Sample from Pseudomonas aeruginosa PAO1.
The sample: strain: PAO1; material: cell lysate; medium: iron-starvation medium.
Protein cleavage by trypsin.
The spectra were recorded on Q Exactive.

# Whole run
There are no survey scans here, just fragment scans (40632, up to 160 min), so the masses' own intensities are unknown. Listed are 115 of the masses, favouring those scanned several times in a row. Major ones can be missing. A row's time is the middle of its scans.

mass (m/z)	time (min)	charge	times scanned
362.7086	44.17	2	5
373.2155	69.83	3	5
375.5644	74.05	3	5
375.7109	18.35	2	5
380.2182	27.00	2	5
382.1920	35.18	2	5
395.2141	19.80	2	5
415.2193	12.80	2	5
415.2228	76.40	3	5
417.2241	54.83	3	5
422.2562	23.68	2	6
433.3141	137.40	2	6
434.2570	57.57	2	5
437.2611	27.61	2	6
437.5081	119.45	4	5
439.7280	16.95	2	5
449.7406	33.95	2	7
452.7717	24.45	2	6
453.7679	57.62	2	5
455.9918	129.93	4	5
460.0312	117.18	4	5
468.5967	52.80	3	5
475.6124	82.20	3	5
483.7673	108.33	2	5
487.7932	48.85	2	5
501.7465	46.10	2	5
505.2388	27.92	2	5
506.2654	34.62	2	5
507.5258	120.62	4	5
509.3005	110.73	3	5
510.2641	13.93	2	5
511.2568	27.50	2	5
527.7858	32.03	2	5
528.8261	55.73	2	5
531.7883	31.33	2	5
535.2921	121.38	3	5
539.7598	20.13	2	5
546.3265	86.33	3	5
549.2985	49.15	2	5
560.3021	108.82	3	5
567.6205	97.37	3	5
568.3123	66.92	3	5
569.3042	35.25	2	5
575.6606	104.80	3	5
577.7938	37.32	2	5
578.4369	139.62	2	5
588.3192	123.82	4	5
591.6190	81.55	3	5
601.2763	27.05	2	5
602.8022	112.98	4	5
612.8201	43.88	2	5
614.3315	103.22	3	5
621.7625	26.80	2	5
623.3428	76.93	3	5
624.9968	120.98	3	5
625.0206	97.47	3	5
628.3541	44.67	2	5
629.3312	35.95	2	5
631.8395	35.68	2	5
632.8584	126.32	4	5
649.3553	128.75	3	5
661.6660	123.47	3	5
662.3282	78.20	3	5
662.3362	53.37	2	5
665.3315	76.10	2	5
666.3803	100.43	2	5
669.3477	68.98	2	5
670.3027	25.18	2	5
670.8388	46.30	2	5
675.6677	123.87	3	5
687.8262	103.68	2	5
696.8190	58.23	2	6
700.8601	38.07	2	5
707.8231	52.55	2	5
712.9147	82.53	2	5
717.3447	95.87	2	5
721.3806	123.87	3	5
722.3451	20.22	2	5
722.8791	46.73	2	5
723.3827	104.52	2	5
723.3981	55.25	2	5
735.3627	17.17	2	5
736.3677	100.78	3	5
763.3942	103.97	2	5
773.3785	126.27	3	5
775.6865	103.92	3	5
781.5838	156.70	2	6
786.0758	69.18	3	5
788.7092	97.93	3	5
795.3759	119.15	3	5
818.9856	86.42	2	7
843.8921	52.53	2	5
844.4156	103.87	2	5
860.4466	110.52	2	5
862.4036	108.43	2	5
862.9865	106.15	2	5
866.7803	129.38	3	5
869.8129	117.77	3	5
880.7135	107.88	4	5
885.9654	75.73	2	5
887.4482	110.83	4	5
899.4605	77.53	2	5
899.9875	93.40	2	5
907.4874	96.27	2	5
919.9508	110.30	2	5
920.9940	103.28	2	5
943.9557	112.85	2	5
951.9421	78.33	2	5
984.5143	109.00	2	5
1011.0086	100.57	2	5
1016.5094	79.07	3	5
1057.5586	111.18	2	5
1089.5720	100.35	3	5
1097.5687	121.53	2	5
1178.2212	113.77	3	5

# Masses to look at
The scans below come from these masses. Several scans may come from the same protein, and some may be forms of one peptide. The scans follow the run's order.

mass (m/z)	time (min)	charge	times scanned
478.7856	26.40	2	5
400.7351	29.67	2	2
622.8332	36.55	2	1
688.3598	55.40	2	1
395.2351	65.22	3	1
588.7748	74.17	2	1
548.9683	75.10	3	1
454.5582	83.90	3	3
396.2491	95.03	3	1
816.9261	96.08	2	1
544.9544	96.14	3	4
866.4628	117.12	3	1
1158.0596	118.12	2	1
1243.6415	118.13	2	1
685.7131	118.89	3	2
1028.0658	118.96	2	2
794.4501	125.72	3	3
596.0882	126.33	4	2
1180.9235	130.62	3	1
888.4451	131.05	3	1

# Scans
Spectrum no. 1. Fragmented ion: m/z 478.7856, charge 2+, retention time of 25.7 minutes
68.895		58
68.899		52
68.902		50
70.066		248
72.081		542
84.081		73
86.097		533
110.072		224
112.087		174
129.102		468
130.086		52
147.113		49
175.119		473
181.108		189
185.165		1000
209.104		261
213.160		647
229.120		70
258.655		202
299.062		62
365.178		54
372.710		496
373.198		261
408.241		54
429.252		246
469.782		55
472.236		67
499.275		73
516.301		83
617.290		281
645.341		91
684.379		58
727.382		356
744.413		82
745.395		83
Interpreted peaks: y1 +R (175.12) | y4 +QGR (516.30) | y4++ (258.66) | y5 +E (645.34) | y6 +V (744.41) | y6++ (372.71) | y7++ +I (429.25) | b2 +VI (213.16) | y4-NH3 (499.28) | y6-NH3 (727.38) | a2 (185.17) | precursor-H2O++ (469.78) | int(VE) (229.12) | immonium V (72.08) | immonium L/I (86.10) | immonium R-NH3 (112.09)
Peptide: VIVEQGRR
Estimated probability: 0.98

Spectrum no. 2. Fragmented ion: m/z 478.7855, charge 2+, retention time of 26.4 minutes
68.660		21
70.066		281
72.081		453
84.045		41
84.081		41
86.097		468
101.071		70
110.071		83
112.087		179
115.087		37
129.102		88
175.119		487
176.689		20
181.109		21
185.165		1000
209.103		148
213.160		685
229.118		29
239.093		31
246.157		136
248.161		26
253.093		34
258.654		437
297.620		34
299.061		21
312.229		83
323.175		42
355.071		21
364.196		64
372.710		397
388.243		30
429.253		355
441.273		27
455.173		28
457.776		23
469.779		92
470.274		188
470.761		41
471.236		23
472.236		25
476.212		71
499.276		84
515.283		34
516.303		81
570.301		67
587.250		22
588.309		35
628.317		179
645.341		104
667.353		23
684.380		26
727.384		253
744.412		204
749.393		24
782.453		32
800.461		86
The same precursor as scan 1. The peaks in common include that scan's b2, y1, y4, y4++, y5, y6, y6++ and y7++.
Interpreted peaks: y1 +R (175.12) | y3 +GR (388.24) | y4 +Q (516.30) | y4++ (258.65) | y5 +E (645.34) | y5++ (323.18) | y6 +V (744.41) | y6++ (372.71) | y7++ +I (429.25) | b2 +VI (213.16) | b3 +V (312.23) | b4 +E (441.27) | b7 +QGR (782.45) | y4-NH3 (499.28) | y5-NH3 (628.32) | y6-NH3 (727.38) | y6-NH3++ (364.20) | a2 (185.17) | precursor-H2O++ (469.78) | precursor-NH3++ (470.27) | int(VE) (229.12) | immonium V (72.08) | immonium E-H2O (84.05) | immonium L/I (86.10) | immonium Q (101.07) | immonium R-NH3 (112.09)
Peptide: VIVEQGRR
Estimated probability: 0.99

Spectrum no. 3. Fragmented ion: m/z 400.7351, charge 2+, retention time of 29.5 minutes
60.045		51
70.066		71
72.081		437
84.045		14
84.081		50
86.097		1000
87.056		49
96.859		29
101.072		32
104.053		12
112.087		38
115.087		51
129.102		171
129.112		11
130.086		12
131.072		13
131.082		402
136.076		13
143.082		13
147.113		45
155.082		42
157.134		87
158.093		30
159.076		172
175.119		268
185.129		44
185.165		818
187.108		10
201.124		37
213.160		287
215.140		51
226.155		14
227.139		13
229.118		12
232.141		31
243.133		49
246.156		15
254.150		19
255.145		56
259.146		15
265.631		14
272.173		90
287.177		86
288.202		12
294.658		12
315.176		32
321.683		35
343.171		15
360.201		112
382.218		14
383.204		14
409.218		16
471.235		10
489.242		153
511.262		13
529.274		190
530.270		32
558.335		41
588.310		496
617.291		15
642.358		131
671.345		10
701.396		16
Relative to scan 2, the neutral mass is about 156.10 Da lighter. Shared peaks include scan 2's b2 and y1. Moved by the same mass, divided by the ion's charge: scan 2's y3 to 232.14 (y2 here), y4 to 360.20 (y3 here), y5 to 489.24 (y4 here), y6 to 588.31 (y5 here), y6++ to 294.66 (y5++ here).
Interpreted peaks: y1 +R (175.12) | y2 +G (232.14) | y3 +Q (360.20) | y4 +E (489.24) | y5 +V (588.31) | y5++ (294.66) | y6 +I (701.40) | b2 +VI (213.16) | y1-NH3 (158.09) | y3-NH3 (343.17) | y4-H2O (471.24) | a2 (185.17) | int(VE-CO) (201.12) | int(VE) (229.12) | immonium V (72.08) | immonium E-H2O (84.05) | immonium L/I (86.10) | immonium Q (101.07) | immonium R-NH3 (112.09) | immonium R (129.11)
Peptide: VIVEQGR
Estimated probability: 0.98

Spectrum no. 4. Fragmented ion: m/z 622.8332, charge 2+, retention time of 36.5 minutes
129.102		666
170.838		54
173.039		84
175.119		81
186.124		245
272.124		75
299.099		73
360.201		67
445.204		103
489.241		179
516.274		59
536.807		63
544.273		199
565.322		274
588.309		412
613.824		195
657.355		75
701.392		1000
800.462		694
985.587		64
Relative to scan 3, this peptide measures about 444.20 Da heavier. Recurring here: scan 3's y1, y3, y4, y5 and y6. Shifted by that mass: scan 3's b2 to 657.36 (b7 here).
Interpreted peaks: y1 +R (175.12) | y3 +QG (360.20) | y4 +E (489.24) | y5 +V (588.31) | y6 +I (701.39) | y7 +V (800.46) | y9 +GK (985.59) | y10++ +S (536.81) | y11++ +G (565.32) | b5 (445.20) | b6 +V (544.27) | b7 +I (657.36) | b4-H2O (299.10) | a6 (516.27) | precursor-H2O++ (613.82) | int(GK) (186.12)
Peptide: DGSGKVIVEQGR
Estimated probability: 0.99

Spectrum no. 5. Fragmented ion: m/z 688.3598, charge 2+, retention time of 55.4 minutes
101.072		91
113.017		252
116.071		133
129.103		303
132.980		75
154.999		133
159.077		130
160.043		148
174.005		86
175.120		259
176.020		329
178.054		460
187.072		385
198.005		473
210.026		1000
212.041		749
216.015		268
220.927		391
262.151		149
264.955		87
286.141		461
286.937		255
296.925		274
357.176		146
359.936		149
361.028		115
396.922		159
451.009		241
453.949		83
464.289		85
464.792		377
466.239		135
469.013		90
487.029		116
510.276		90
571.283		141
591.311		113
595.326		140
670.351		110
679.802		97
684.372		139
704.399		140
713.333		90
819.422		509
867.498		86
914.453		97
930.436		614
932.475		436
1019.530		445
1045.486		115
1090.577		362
Interpreted peaks: y6 (591.31) | y7 +I (704.40) | y8 +D (819.42) | y10 +SI (1019.53) | y10++ (510.28) | y11 +A (1090.58) | y12++ +V (595.33) | b2 +GE (187.07) | b3 +V (286.14) | b4 +A (357.18) | y1-H2O (129.10) | a2 (159.08)
Peptide: GEVASIDIKDGSGK
Estimated probability: 0.90

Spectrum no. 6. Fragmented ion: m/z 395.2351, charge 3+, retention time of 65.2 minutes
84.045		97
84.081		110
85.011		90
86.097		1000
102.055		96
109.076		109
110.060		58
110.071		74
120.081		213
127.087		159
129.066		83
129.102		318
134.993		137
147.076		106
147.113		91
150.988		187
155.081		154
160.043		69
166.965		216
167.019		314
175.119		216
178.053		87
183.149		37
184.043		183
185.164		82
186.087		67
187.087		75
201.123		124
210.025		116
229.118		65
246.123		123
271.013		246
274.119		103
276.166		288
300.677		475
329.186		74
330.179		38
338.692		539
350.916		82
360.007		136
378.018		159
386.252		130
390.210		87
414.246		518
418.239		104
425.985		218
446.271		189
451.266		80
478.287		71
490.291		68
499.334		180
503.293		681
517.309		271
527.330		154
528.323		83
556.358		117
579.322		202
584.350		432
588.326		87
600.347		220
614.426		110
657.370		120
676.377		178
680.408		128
Interpreted peaks: y1 +R (175.12) | y2 +T (276.17) | y4 +GL (446.27) | y5 +G (503.29) | y6 +P (600.35) | y6++ (300.68) | y7 +G (657.37) | y7++ (329.19) | b4 (414.25) | b5 +L (527.33) | b6 +G (584.35) | b2-NH3++ (120.08) | a4 (386.25) | a5 (499.33) | a6 (556.36) | int(GP-CO) (127.09) | int(GP) (155.08) | immonium L/I (86.10)
Peptide: RVSALGPGGLTR
Estimated probability: 0.99

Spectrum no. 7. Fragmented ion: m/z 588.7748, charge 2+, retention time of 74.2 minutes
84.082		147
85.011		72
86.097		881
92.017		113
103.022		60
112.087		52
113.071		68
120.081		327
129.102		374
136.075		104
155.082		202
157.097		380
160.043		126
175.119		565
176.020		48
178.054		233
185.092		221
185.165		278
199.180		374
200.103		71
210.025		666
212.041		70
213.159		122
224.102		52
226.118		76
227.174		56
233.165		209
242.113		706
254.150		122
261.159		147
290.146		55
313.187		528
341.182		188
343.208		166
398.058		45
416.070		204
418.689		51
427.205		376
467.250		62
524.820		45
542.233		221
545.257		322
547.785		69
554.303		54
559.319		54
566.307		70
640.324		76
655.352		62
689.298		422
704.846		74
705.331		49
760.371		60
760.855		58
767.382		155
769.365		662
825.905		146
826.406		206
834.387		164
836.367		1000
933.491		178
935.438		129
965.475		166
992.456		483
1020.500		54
Interpreted peaks: y1 +R (175.12) | y2 +D (290.15) | y3 +H (427.21) | y4 +D (542.23) | y5 +F (689.30) | y6 +F (836.37) | y6++ (418.69) | y7 +V (935.44) | y8 +G (992.46) | y9++ +P (545.26) | b2 +SP (185.09) | b3 +G (242.11) | b4 +V (341.18) | b3-H2O (224.10) | a2 (157.10) | a4 (313.19) | int(PG) (155.08) | int(PGV) (254.15) | immonium R-NH3 (112.09) | immonium F (120.08)
Peptide: SPGVFFDHDR
Estimated probability: 0.99

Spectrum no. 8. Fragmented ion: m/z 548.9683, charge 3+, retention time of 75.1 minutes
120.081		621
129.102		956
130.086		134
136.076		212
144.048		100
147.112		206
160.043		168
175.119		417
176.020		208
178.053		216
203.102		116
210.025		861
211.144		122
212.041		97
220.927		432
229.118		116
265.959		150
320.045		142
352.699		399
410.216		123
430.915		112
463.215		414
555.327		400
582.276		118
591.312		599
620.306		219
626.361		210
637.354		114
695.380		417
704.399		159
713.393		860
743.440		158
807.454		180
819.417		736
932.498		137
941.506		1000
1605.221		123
Against scan 5, this peptide measures about 269.18 Da heavier. The peaks in common include that scan's y6, y7 and y8. Shifted by that mass: scan 5's b3 to 555.33 (b5 here), b4 to 626.36 (b6 here).
Interpreted peaks: y1 +K (147.11) | y5 (463.22) | y6 +K (591.31) | y7 +I (704.40) | y7++ (352.70) | y8 +D (819.42) | y8++ (410.22) | y9 +I (932.50) | b5 (555.33) | b6 +A (626.36) | b7 +S (713.39) | b9 +ID (941.51) | y1-H2O (129.10) | y1-NH3 (130.09) | b7-H2O (695.38) | int(EV) (229.12)
Peptide: LRGEVASIDIKDGSGK
Estimated probability: 0.99

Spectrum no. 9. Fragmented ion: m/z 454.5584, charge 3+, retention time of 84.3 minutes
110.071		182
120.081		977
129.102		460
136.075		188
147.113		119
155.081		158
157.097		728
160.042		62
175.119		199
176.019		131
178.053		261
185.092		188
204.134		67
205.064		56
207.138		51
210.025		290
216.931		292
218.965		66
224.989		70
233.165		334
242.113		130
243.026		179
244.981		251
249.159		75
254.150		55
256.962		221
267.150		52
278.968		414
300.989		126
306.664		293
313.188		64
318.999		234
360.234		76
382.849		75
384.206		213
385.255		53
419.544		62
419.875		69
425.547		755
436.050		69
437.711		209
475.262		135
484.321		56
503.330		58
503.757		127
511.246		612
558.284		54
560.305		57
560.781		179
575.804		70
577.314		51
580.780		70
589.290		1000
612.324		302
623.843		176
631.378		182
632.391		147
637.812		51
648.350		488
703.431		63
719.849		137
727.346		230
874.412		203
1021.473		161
Compared with scan 7, this peptide measures about 185.12 Da heavier. Shared peaks include scan 7's b2 and b3. Shifted by that mass: that scan's y1 to 360.23 (y3 here), y2 to 475.26 (y4 here), y3 to 612.32 (y5 here), y4 to 727.35 (y6 here), y5 to 874.41 (y7 here).
Interpreted peaks: y1 +K (147.11) | y2 +G (204.13) | y3 +R (360.23) | y4 +D (475.26) | y5 +H (612.32) | y5++ (306.66) | y6 +D (727.35) | y7 +F (874.41) | y7++ (437.71) | y8++ +F (511.25) | y9++ +V (560.78) | y10++ +G (589.29) | y11++ +P (637.81) | y11+++ (425.55) | b2 +SP (185.09) | b3 +G (242.11) | y1-H2O (129.10) | y10-NH3++ (580.78) | a2 (157.10) | int(PG) (155.08) | int(PGV) (254.15) | immonium H (110.07) | immonium F (120.08)
Peptide: SPGVFFDHDRGK
Estimated probability: 0.99

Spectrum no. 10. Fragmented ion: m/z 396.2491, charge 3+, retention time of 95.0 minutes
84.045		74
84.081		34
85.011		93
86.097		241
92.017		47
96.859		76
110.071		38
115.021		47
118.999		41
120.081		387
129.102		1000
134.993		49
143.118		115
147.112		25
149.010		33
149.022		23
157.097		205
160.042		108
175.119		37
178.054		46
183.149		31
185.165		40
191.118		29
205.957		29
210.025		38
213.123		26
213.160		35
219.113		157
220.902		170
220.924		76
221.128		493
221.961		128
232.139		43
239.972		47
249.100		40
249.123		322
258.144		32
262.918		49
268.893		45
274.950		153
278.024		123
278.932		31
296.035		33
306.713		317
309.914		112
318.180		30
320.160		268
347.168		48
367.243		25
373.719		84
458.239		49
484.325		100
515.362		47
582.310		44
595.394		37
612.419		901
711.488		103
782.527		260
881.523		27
Interpreted peaks: y1 +K (147.11) | y4 +LRV (515.36) | y5 +P (612.42) | y5++ (306.71) | y6 +V (711.49) | y7 +A (782.53) | b2 +GV (157.10) | b3 +T (258.14) | y5-NH3 (595.39) | b5-H2O (458.24) | a2 (129.10) | int(FA-CO) (191.12) | int(FA) (219.11) | int(TF-CO) (221.13) | int(TF) (249.12) | int(FAV) (318.18) | int(TFA) (320.16) | int(PLR) (367.24) | immonium K-NH3 (84.08) | immonium L/I (86.10) | immonium F (120.08)
Peptide: GVTFAVPLRVK
Estimated probability: 0.99

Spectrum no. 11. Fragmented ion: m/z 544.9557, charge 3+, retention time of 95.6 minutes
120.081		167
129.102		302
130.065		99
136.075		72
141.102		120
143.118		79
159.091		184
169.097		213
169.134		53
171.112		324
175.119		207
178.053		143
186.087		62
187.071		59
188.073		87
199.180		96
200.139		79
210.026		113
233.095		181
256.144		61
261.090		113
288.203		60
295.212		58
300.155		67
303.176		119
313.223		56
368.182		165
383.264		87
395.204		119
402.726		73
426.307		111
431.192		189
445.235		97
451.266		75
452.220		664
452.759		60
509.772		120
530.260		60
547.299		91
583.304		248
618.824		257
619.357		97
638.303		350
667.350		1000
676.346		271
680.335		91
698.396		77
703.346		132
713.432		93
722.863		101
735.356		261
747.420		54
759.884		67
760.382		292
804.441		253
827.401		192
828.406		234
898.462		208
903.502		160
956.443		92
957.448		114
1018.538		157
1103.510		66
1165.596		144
Interpreted peaks: y1 +R (175.12) | y2 +L (288.20) | y4 +C[Carbamidomethyl]V (547.30) | y5 +E (676.35) | y6 +K (804.44) | y6++ (402.73) | y7 +V (903.50) | y8 +D (1018.54) | y8++ (509.77) | y9 +F (1165.60) | y9++ (583.30) | y10++ +A (618.82) | y11++ +P (667.35) | y11+++ (445.24) | y13++ +GE (760.38) | b2 +LG (171.11) | b3 +E (300.16) | y12-H2O++ (722.86) | a2 (143.12) | int(PA-CO) (141.10) | int(PA) (169.10) | int(GE) (187.07) | int(PAFD) (431.19) | int(PAFDV) (530.26) | immonium F (120.08)
Peptide: LGEPAFDVKEC[Carbamidomethyl]VLR
Estimated probability: 0.90
Looks chimeric with: AKLIGQGDDPWGGYR, 3+, precursor 544.94. Ions: b2 (200.14) | b3 (313.22) | y3 (395.20) | b4 (426.31) | y5 (638.30) | y6 (735.36) | b9 (898.46)

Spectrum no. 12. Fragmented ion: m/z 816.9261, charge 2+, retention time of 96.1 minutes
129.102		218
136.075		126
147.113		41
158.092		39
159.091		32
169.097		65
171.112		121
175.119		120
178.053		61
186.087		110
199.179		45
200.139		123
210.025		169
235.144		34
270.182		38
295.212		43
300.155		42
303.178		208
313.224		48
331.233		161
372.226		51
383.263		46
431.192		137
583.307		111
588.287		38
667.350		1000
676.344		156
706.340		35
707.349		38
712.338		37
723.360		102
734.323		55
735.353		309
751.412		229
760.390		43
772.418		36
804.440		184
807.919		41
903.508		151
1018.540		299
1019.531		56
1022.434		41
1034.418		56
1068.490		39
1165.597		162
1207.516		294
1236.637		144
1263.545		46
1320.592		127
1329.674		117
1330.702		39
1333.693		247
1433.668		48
The same neutral mass as scan 11, at another charge and at about the same time. Recurring here: that scan's y5, y6, y7, y8, y9, y9++, y11++ and y13++.
Interpreted peaks: y1 +R (175.12) | y5 (676.34) | y6 +K (804.44) | y7 +V (903.51) | y8 +D (1018.54) | y9 +F (1165.60) | y9++ (583.31) | y10 +A (1236.64) | y11 +P (1333.69) | y11++ (667.35) | y13++ +GE (760.39) | b2 +LG (171.11) | b3 +E (300.16) | y1-NH3 (158.09) | y12-NH3++ (723.36) | precursor-H2O++ (807.92) | int(PA) (169.10) | int(PAFD) (431.19)
Peptide: LGEPAFDVKEC[Carbamidomethyl]VLR
Estimated probability: 0.99

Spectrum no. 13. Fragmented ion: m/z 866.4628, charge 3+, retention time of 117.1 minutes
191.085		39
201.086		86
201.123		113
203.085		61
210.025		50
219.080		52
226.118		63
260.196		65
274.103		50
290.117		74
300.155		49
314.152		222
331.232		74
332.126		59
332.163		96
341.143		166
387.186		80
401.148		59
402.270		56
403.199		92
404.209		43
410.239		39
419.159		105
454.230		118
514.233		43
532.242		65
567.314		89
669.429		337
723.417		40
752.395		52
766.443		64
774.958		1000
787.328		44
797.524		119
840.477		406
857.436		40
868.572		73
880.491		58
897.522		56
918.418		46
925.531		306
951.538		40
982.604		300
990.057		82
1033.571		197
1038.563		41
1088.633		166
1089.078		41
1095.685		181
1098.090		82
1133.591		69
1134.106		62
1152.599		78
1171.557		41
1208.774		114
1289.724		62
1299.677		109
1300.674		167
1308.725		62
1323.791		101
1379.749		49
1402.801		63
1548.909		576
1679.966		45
Interpreted peaks: y2 +IK (260.20) | y3 +A (331.23) | y4 +A (402.27) | y7 +PVA (669.43) | y8 +K (797.52) | y10 +NA (982.60) | y11 +I (1095.69) | y12 +L (1208.77) | y13 +D (1323.79) | y15 +PQ (1548.91) | y15++ (774.96) | y16 +M (1679.97) | y16++ (840.48) | y18++ +GL (925.53) | y19++ +E (990.06) | y20++ +S (1033.57) | y21++ +E (1098.09) | b2 +LS (201.12) | b3 +M (332.16) | b4 +A (403.20) | b5 +E (532.24) | b9 (918.42) | y15-NH3++ (766.44) | y21-H2O++ (1089.08) | b3-H2O (314.15) | b5-H2O (514.23) | b8-H2O (787.33) | int(SM-CO) (191.09) | int(AE) (201.09) | int(MA) (203.09) | int(SM) (219.08) | int(PQ) (226.12) | int(SEG) (274.10) | int(SMA) (290.12) | int(EGL) (300.16) | int(MAE) (332.13) | int(PQD) (341.14) | int(SEGL) (387.19) | int(PVAAA) (410.24) | int(SMAE) (419.16) | int(PQDL) (454.23) | int(PQDLI) (567.31)
Peptide: LSMAESEGLMPQDLINAKPVAAAIK
Estimated probability: 0.99

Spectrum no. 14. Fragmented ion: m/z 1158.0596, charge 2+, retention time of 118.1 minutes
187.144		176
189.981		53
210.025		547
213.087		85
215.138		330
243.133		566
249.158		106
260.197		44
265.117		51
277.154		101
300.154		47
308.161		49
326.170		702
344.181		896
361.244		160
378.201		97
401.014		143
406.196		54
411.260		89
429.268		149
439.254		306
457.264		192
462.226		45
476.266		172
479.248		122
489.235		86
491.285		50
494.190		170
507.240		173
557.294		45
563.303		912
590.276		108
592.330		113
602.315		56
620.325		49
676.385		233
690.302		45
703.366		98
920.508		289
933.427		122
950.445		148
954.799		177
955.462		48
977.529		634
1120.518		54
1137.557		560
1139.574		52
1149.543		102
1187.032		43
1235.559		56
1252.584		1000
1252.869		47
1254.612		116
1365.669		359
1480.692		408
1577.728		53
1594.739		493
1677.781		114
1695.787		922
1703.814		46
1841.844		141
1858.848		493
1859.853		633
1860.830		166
Interpreted peaks: y2 +LK (260.20) | y3 +T (361.24) | y4 +D (476.27) | y5 +S (563.30) | y6 +I (676.39) | y8 +PF (920.51) | y9 +G (977.53) | y10 +C[Carbamidomethyl] (1137.56) | y11 +D (1252.58) | y12 +I (1365.67) | y13 +D (1480.69) | y14 +N (1594.74) | y15 +T (1695.79) | y16 +Y (1858.85) | b2 +IE (243.13) | b3 +T (344.18) | b4 +L (457.26) | b5 +Y (620.33) | b8 +TND (950.45) | y11-NH3 (1235.56) | y15-H2O (1677.78) | b3-H2O (326.17) | b4-H2O (439.25) | b5-H2O (602.32) | b6-H2O (703.37) | b8-NH3 (933.43) | a2 (215.14) | a4 (429.27) | a5 (592.33) | precursor-NH3++ (1149.54) | int(LY-CO) (249.16) | int(YT) (265.12) | int(LY) (277.15) | int(TLY) (378.20) | int(TLYT) (479.25) | int(YTND) (494.19) | int(ETLY) (507.24) | y16 13C (1859.85)
Peptide: IETLYTNDIDC[Carbamidomethyl]GPFISDTLK
Estimated probability: 0.99

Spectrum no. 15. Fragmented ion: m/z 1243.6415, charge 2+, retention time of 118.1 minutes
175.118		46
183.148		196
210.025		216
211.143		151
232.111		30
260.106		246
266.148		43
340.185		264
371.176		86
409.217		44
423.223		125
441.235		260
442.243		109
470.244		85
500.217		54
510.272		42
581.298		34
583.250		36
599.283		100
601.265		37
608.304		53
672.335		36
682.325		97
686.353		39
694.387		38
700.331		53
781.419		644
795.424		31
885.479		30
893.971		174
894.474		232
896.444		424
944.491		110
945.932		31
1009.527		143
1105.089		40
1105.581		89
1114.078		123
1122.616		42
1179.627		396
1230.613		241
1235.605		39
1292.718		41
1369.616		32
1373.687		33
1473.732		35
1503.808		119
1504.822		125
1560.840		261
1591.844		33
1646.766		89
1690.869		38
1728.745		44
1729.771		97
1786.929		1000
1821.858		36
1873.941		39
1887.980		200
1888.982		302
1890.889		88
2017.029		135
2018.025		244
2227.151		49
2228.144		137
Interpreted peaks: y1 +R (175.12) | y3 +YA (409.22) | y4 +T (510.27) | y5 +A (581.30) | y6 +L (694.39) | y7 +S (781.42) | y8 +N[Deamidated] (896.44) | y9 +I (1009.53) | y10 +L (1122.62) | y11 +G (1179.63) | y12 +I (1292.72) | y14 +PN (1503.81) | y15 +G (1560.84) | y17 +PE (1786.93) | y17++ (893.97) | y18 +T (1887.98) | y18++ (944.49) | y19 +E (2017.03) | y21 +PI (2227.15) | y21++ (1114.08) | b2 +VC[Carbamidomethyl] (260.11) | b4 +PI (470.24) | b5 +E (599.28) | b6 +T (700.33) | y10-NH3 (1105.58) | y21-H2O++ (1105.09) | b6-H2O (682.33) | a2 (232.11) | a4 (442.24) | a6 (672.34) | int(PI-CO) (183.15) | int(PI) (211.14) | int(PIE) (340.19) | int(C[Carbamidomethyl]PI) (371.18) | int(PIET) (441.24) | int(C[Carbamidomethyl]PIE) (500.22) | int(PEGPNI) (608.30) | y17++ 13C (894.47) | y14 13C (1504.82) | y18 13C (1888.98) | y19 13C (2018.03)
Peptide: VC[Carbamidomethyl]PIETPEGPNIGLIN[Deamidated]SLATYAR
Estimated probability: 0.99

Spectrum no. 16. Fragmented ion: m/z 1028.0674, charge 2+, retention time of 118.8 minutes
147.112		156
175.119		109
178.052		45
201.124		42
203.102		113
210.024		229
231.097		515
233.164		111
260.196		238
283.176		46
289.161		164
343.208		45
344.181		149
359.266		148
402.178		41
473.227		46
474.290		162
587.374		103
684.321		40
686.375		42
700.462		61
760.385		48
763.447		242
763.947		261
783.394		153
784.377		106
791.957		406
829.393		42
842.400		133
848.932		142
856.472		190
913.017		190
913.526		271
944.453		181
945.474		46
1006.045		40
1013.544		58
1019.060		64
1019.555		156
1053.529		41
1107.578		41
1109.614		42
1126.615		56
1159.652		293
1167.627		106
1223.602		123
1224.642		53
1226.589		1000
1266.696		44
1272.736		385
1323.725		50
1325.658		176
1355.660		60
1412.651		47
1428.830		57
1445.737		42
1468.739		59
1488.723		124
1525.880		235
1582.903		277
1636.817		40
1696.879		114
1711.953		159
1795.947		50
Interpreted peaks: y1 +K (147.11) | y2 +L (260.20) | y3 +V (359.27) | y4 +D (474.29) | y5 +I (587.37) | y6 +I (700.46) | y10 (1159.65) | y11 +L (1272.74) | y13 +GV (1428.83) | y14 +P (1525.88) | y14++ (763.45) | y15 +G (1582.90) | y15++ (791.96) | y16 +E (1711.95) | y16++ (856.47) | y17++ +I (913.02) | b2 +TE (231.10) | b3 +I (344.18) | b4 +E (473.23) | b7 +GPG (684.32) | b8 +V (783.39) | b13 (1355.66) | b14 +I (1468.74) | b16 +ID (1696.88) | b16++ (848.93) | b17 +V (1795.95) | b12-NH3 (1223.60) | a2 (203.10) | precursor-H2O++ (1019.06) | precursor-NH3++ (1019.56) | int(LS) (201.12) | y14++ 13C (763.95) | y17++ 13C (913.53)
Peptide: TEIEGPGVLSKEDIIDVLK
Estimated probability: 0.99
Looks chimeric with: FGSQFYVPNAPSWGLDNR, 2+, precursor 1027.99. Ions: y1 (175.12) | y2 (289.16) | y8 (944.45) | y11 (1226.59) | y12 (1325.66) | y13 (1488.72)

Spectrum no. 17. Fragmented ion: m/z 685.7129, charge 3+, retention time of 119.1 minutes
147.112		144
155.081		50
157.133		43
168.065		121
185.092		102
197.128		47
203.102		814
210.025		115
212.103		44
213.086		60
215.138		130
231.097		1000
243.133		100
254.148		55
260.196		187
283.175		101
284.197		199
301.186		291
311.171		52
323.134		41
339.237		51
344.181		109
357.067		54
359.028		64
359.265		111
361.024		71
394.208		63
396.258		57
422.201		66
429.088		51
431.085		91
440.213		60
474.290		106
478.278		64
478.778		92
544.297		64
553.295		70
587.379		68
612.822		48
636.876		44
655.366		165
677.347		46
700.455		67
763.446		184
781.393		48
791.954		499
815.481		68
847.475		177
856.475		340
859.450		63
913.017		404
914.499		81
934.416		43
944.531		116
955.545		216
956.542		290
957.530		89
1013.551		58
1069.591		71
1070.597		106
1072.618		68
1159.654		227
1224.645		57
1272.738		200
The same neutral mass as scan 16, at another charge and at about the same time. Shared peaks include scan 16's y5, y6, y10, y11, y14++, y15++, y16++ and y17++.
Interpreted peaks: y1 +K (147.11) | y2 +L (260.20) | y3 +V (359.27) | y4 +D (474.29) | y5 +I (587.38) | y6 +I (700.46) | y7 +D (815.48) | y8 +E (944.53) | y9 +K (1072.62) | y10 +S (1159.65) | y11 +L (1272.74) | y11++ (636.88) | y14++ +PGV (763.45) | y15++ +G (791.95) | y16++ +E (856.48) | y17++ +I (913.02) | b2 +TE (231.10) | b3 +I (344.18) | y16-H2O++ (847.48) | b2-H2O (213.09) | a2 (203.10) | int(GP) (155.08) | int(GPG) (212.10) | int(EI-CO) (215.14) | int(EI) (243.13) | int(PGV) (254.15) | int(GPGV) (311.17)
Peptide: TEIEGPGVLSKEDIIDVLK
Estimated probability: 0.99

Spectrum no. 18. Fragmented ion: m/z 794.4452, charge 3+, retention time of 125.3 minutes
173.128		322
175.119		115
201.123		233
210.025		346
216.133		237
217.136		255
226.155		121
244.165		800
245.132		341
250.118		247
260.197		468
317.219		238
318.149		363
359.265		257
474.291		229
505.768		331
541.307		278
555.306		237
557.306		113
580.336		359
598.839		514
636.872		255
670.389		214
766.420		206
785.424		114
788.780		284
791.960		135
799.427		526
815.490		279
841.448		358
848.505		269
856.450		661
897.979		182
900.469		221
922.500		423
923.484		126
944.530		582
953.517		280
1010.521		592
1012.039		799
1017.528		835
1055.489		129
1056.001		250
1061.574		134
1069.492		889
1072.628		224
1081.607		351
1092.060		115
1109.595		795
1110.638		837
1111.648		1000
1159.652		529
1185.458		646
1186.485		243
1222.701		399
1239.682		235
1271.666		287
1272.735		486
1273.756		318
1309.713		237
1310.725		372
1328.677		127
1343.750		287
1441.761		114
Relative to scan 16, this peptide measures about 326.19 Da heavier. Shared peaks include that scan's y2, y3, y4, y10, y11 and y15++. Moved by the same mass, divided by the ion's charge: scan 16's b3 to 670.39 (b6 here), b4 to 799.43 (b7 here), b7 to 1010.52 (b10 here), b8 to 1109.60 (b11 here), b16++ to 1012.04 (b19++ here).
Interpreted peaks: y2 +LK (260.20) | y3 +V (359.27) | y4 +D (474.29) | y7 +DII (815.49) | y8 +E (944.53) | y9 +K (1072.63) | y10 +S (1159.65) | y10++ (580.34) | y11 +L (1272.74) | y11++ (636.87) | y15++ (791.96) | b5 (557.31) | b6 +I (670.39) | b7 +E (799.43) | b8 +G (856.45) | b9 +P (953.52) | b10 +G (1010.52) | b10++ (505.77) | b11 +V (1109.60) | b11++ (555.31) | b13 +LS (1309.71) | b16++ +KED (841.45) | b17++ +I (897.98) | b19++ +ID (1012.04) | b20++ +V (1061.57) | a11 (1081.61) | precursor-NH3+++ (788.78) | int(LS-CO) (173.13) | int(LS) (201.12) | int(SK) (216.13) | b13 13C (1310.73)
Peptide: IGRTEIEGPGVLSKEDIIDVLK
Estimated probability: 0.99

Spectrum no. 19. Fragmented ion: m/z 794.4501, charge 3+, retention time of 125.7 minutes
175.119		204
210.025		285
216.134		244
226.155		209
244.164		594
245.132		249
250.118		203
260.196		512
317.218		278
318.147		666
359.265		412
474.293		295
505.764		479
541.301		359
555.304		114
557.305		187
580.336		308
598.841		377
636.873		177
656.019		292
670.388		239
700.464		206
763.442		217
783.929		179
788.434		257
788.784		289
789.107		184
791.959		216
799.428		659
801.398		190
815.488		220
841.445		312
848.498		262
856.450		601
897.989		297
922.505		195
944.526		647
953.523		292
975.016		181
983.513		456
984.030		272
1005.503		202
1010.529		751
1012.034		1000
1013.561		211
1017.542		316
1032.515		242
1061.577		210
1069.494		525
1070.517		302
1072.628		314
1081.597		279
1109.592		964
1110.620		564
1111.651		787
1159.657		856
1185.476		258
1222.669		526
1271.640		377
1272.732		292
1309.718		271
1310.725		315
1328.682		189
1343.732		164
The same precursor as scan 18 and at about the same time. The peaks in common include scan 18's y7, y8, y9, y10, y10++, y11, y11++ and y15++.
Interpreted peaks: y2 +LK (260.20) | y3 +V (359.27) | y4 +D (474.29) | y6 +II (700.46) | y7 +D (815.49) | y8 +E (944.53) | y9 +K (1072.63) | y10 +S (1159.66) | y10++ (580.34) | y11 +L (1272.73) | y11++ (636.87) | y14++ +PGV (763.44) | y15++ +G (791.96) | b5 (557.31) | b6 +I (670.39) | b7 +E (799.43) | b8 +G (856.45) | b9 +P (953.52) | b10 +G (1010.53) | b10++ (505.76) | b11 +V (1109.59) | b11++ (555.30) | b12 +L (1222.67) | b13 +S (1309.72) | b15++ +KE (783.93) | b16++ +D (841.45) | b17++ +I (897.99) | b19++ +ID (1012.03) | b20++ +V (1061.58) | a11 (1081.60) | precursor-H2O+++ (788.43) | precursor-NH3+++ (788.78) | int(SK) (216.13) | b13 13C (1310.73)
Peptide: IGRTEIEGPGVLSKEDIIDVLK
Estimated probability: 0.99

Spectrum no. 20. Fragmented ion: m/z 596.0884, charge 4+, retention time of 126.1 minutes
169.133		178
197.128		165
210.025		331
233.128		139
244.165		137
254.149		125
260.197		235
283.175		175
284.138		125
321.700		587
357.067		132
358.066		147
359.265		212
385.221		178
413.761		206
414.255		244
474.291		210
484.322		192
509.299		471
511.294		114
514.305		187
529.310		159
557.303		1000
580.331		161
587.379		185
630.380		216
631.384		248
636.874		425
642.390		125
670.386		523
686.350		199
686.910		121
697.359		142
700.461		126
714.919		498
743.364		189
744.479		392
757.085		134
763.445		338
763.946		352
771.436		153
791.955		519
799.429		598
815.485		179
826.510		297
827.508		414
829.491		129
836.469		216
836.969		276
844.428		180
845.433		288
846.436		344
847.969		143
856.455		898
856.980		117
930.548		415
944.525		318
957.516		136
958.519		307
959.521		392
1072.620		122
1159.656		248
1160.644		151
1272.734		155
Same neutral mass as scan 19, in a different charge state and at about the same time. Shared peaks include that scan's y8, y9, y10, y10++, y11, y11++, y14++ and y15++.
Interpreted peaks: y2 +LK (260.20) | y3 +V (359.27) | y4 +D (474.29) | y5 +I (587.38) | y6 +I (700.46) | y7 +D (815.49) | y8 +E (944.53) | y9 +K (1072.62) | y10 +S (1159.66) | y10++ (580.33) | y11 +L (1272.73) | y11++ (636.87) | y13++ +GV (714.92) | y14++ +P (763.45) | y14+++ (509.30) | y15++ +G (791.96) | b5 (557.30) | b6 +I (670.39) | b7 +E (799.43) | b8 +G (856.46) | y16-NH3++ (847.97) | a5 (529.31) | a6 (642.39) | a7 (771.44) | int(PGV) (254.15) | y14++ 13C (763.95)
Peptide: IGRTEIEGPGVLSKEDIIDVLK
Estimated probability: 0.99

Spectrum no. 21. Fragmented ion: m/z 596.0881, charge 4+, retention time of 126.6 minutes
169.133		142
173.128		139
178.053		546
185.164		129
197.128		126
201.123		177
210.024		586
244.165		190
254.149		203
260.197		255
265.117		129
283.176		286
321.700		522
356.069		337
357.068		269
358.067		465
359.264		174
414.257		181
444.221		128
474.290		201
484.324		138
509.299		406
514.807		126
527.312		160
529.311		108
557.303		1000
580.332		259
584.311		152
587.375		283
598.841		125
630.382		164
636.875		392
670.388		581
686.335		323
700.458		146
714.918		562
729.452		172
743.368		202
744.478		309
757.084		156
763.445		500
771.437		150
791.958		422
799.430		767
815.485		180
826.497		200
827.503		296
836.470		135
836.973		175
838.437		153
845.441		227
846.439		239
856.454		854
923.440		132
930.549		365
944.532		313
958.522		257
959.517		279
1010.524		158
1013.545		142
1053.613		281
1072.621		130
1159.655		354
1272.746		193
The same precursor as scan 20 and at about the same time. Recurring here: scan 20's y10, y10++, y11, y11++, y13++, y14++, y14+++ and y15++.
Interpreted peaks: y2 +LK (260.20) | y3 +V (359.26) | y4 +D (474.29) | y5 +I (587.38) | y6 +I (700.46) | y7 +D (815.49) | y8 +E (944.53) | y9 +K (1072.62) | y10 +S (1159.66) | y10++ (580.33) | y11 +L (1272.75) | y11++ (636.88) | y13++ +GV (714.92) | y14++ +P (763.45) | y14+++ (509.30) | y15++ +G (791.96) | b5 (557.30) | b6 +I (670.39) | b7 +E (799.43) | b8 +G (856.45) | b10 +PG (1010.52) | b8-H2O (838.44) | a5 (529.31) | a7 (771.44) | int(LS-CO) (173.13) | int(LS) (201.12) | int(PGV) (254.15) | int(GRTE) (444.22)
Peptide: IGRTEIEGPGVLSKEDIIDVLK
Estimated probability: 0.99

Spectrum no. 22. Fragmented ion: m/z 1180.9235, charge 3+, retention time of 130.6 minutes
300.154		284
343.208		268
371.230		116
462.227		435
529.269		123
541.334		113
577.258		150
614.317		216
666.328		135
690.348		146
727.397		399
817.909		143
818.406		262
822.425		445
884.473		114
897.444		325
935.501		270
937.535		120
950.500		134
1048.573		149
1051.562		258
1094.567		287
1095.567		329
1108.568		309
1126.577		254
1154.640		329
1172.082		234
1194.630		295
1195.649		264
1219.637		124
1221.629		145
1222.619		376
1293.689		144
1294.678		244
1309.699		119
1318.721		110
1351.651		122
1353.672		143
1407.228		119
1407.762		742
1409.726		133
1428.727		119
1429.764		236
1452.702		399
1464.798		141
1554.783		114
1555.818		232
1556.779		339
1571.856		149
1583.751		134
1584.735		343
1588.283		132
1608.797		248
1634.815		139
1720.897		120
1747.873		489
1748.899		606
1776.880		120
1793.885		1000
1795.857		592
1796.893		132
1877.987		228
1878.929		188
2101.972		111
Interpreted peaks: y4 (462.23) | y5 +N[Deamidated] (577.26) | y6 +I (690.35) | y8 +FI (950.50) | y9 +T (1051.56) | y10 +G (1108.57) | y11 +N (1222.62) | y12 +E (1351.65) | y13 +T (1452.70) | y14 +M (1583.75) | y16 +PL (1793.89) | y16++ (897.44) | b5 (541.33) | b10 (1154.64) | b14 (1634.82) | b14++ (817.91) | b15 +I (1747.87) | b19++ (1095.57) | y16-NH3 (1776.88) | int(GEI) (300.15) | int(IKE) (371.23) | b14++ 13C (818.41)
Peptide: AIKDIKEQEVYMGEIPLMTENGTFIIN[Deamidated]GTER
Estimated probability: 0.90

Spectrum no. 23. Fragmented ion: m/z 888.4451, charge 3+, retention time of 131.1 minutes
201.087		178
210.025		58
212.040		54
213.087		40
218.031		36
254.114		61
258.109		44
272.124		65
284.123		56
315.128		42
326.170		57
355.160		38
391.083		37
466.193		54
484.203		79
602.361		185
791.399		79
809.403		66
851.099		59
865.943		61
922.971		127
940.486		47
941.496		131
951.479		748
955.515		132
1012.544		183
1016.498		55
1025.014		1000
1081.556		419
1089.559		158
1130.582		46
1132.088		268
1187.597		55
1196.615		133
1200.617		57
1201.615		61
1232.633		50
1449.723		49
Interpreted peaks: y6 (602.36) | y14++ (809.40) | y15++ +L (865.94) | y16++ +N (922.97) | y17++ +G (951.48) | y18++ +F (1025.01) | y19++ +L (1081.56) | y20++ +T (1132.09) | b2 +EA (201.09) | b3 +A (272.12) | y18-NH3++ (1016.50) | y21-H2O++ (1187.60) | b3-H2O (254.11) | b5-H2O (484.20)
Peptide: EAAETLFGNLFFSAERYDLSAVGR
Estimated probability: 0.90

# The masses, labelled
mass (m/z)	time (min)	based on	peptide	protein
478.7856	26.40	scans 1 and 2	VIVEQGRR	rpoB
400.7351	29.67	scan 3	VIVEQGR	rpoB (or a close relative)
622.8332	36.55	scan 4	DGSGKVIVEQGR	rpoB
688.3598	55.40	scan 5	GEVASIDIKDGSGK	rpoB
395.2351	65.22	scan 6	RVSALGPGGLTR	rpoB
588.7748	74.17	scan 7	SPGVFFDHDR	rpoB
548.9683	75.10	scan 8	LRGEVASIDIKDGSGK	rpoB
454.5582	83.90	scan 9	SPGVFFDHDRGK	rpoB
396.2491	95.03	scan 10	GVTFAVPLRVK	rpoB
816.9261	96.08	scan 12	LGEPAFDVKEC[Carbamidomethyl]VLR	rpoB
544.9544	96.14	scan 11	LGEPAFDVKEC[Carbamidomethyl]VLR	rpoB
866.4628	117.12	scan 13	LSMAESEGLMPQDLINAKPVAAAIK	rpoB
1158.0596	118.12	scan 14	IETLYTNDIDC[Carbamidomethyl]GPFISDTLK	rpoB
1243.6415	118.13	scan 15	VC[Carbamidomethyl]PIETPEGPNIGLIN[Deamidated]SLATYAR	rpoB
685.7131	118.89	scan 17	TEIEGPGVLSKEDIIDVLK	rpoB
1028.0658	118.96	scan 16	TEIEGPGVLSKEDIIDVLK	rpoB
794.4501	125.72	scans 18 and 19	IGRTEIEGPGVLSKEDIIDVLK	rpoB
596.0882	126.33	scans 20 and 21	IGRTEIEGPGVLSKEDIIDVLK	rpoB
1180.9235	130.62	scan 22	AIKDIKEQEVYMGEIPLMTENGTFIIN[Deamidated]GTER	rpoB
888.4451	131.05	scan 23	EAAETLFGNLFFSAERYDLSAVGR	rpoB

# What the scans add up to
- Scans 1, 2, 3, 4, 5, 6, 7, 8, 9, 10, 11, 12, 13, 14, 15, 16, 17, 18, 19, 20, 21, 22 and 23: 17 peptides of DNA-directed RNA polymerase subunit beta (rpoB, Q51561). These scans cover residues 79-103, 117-147, 156-167, 250-273, 338-357, 384-407, 414-435, 484-508, 534-545 and 563-585 of its 1357 residues. 1 of the peptides could also come from a close relative.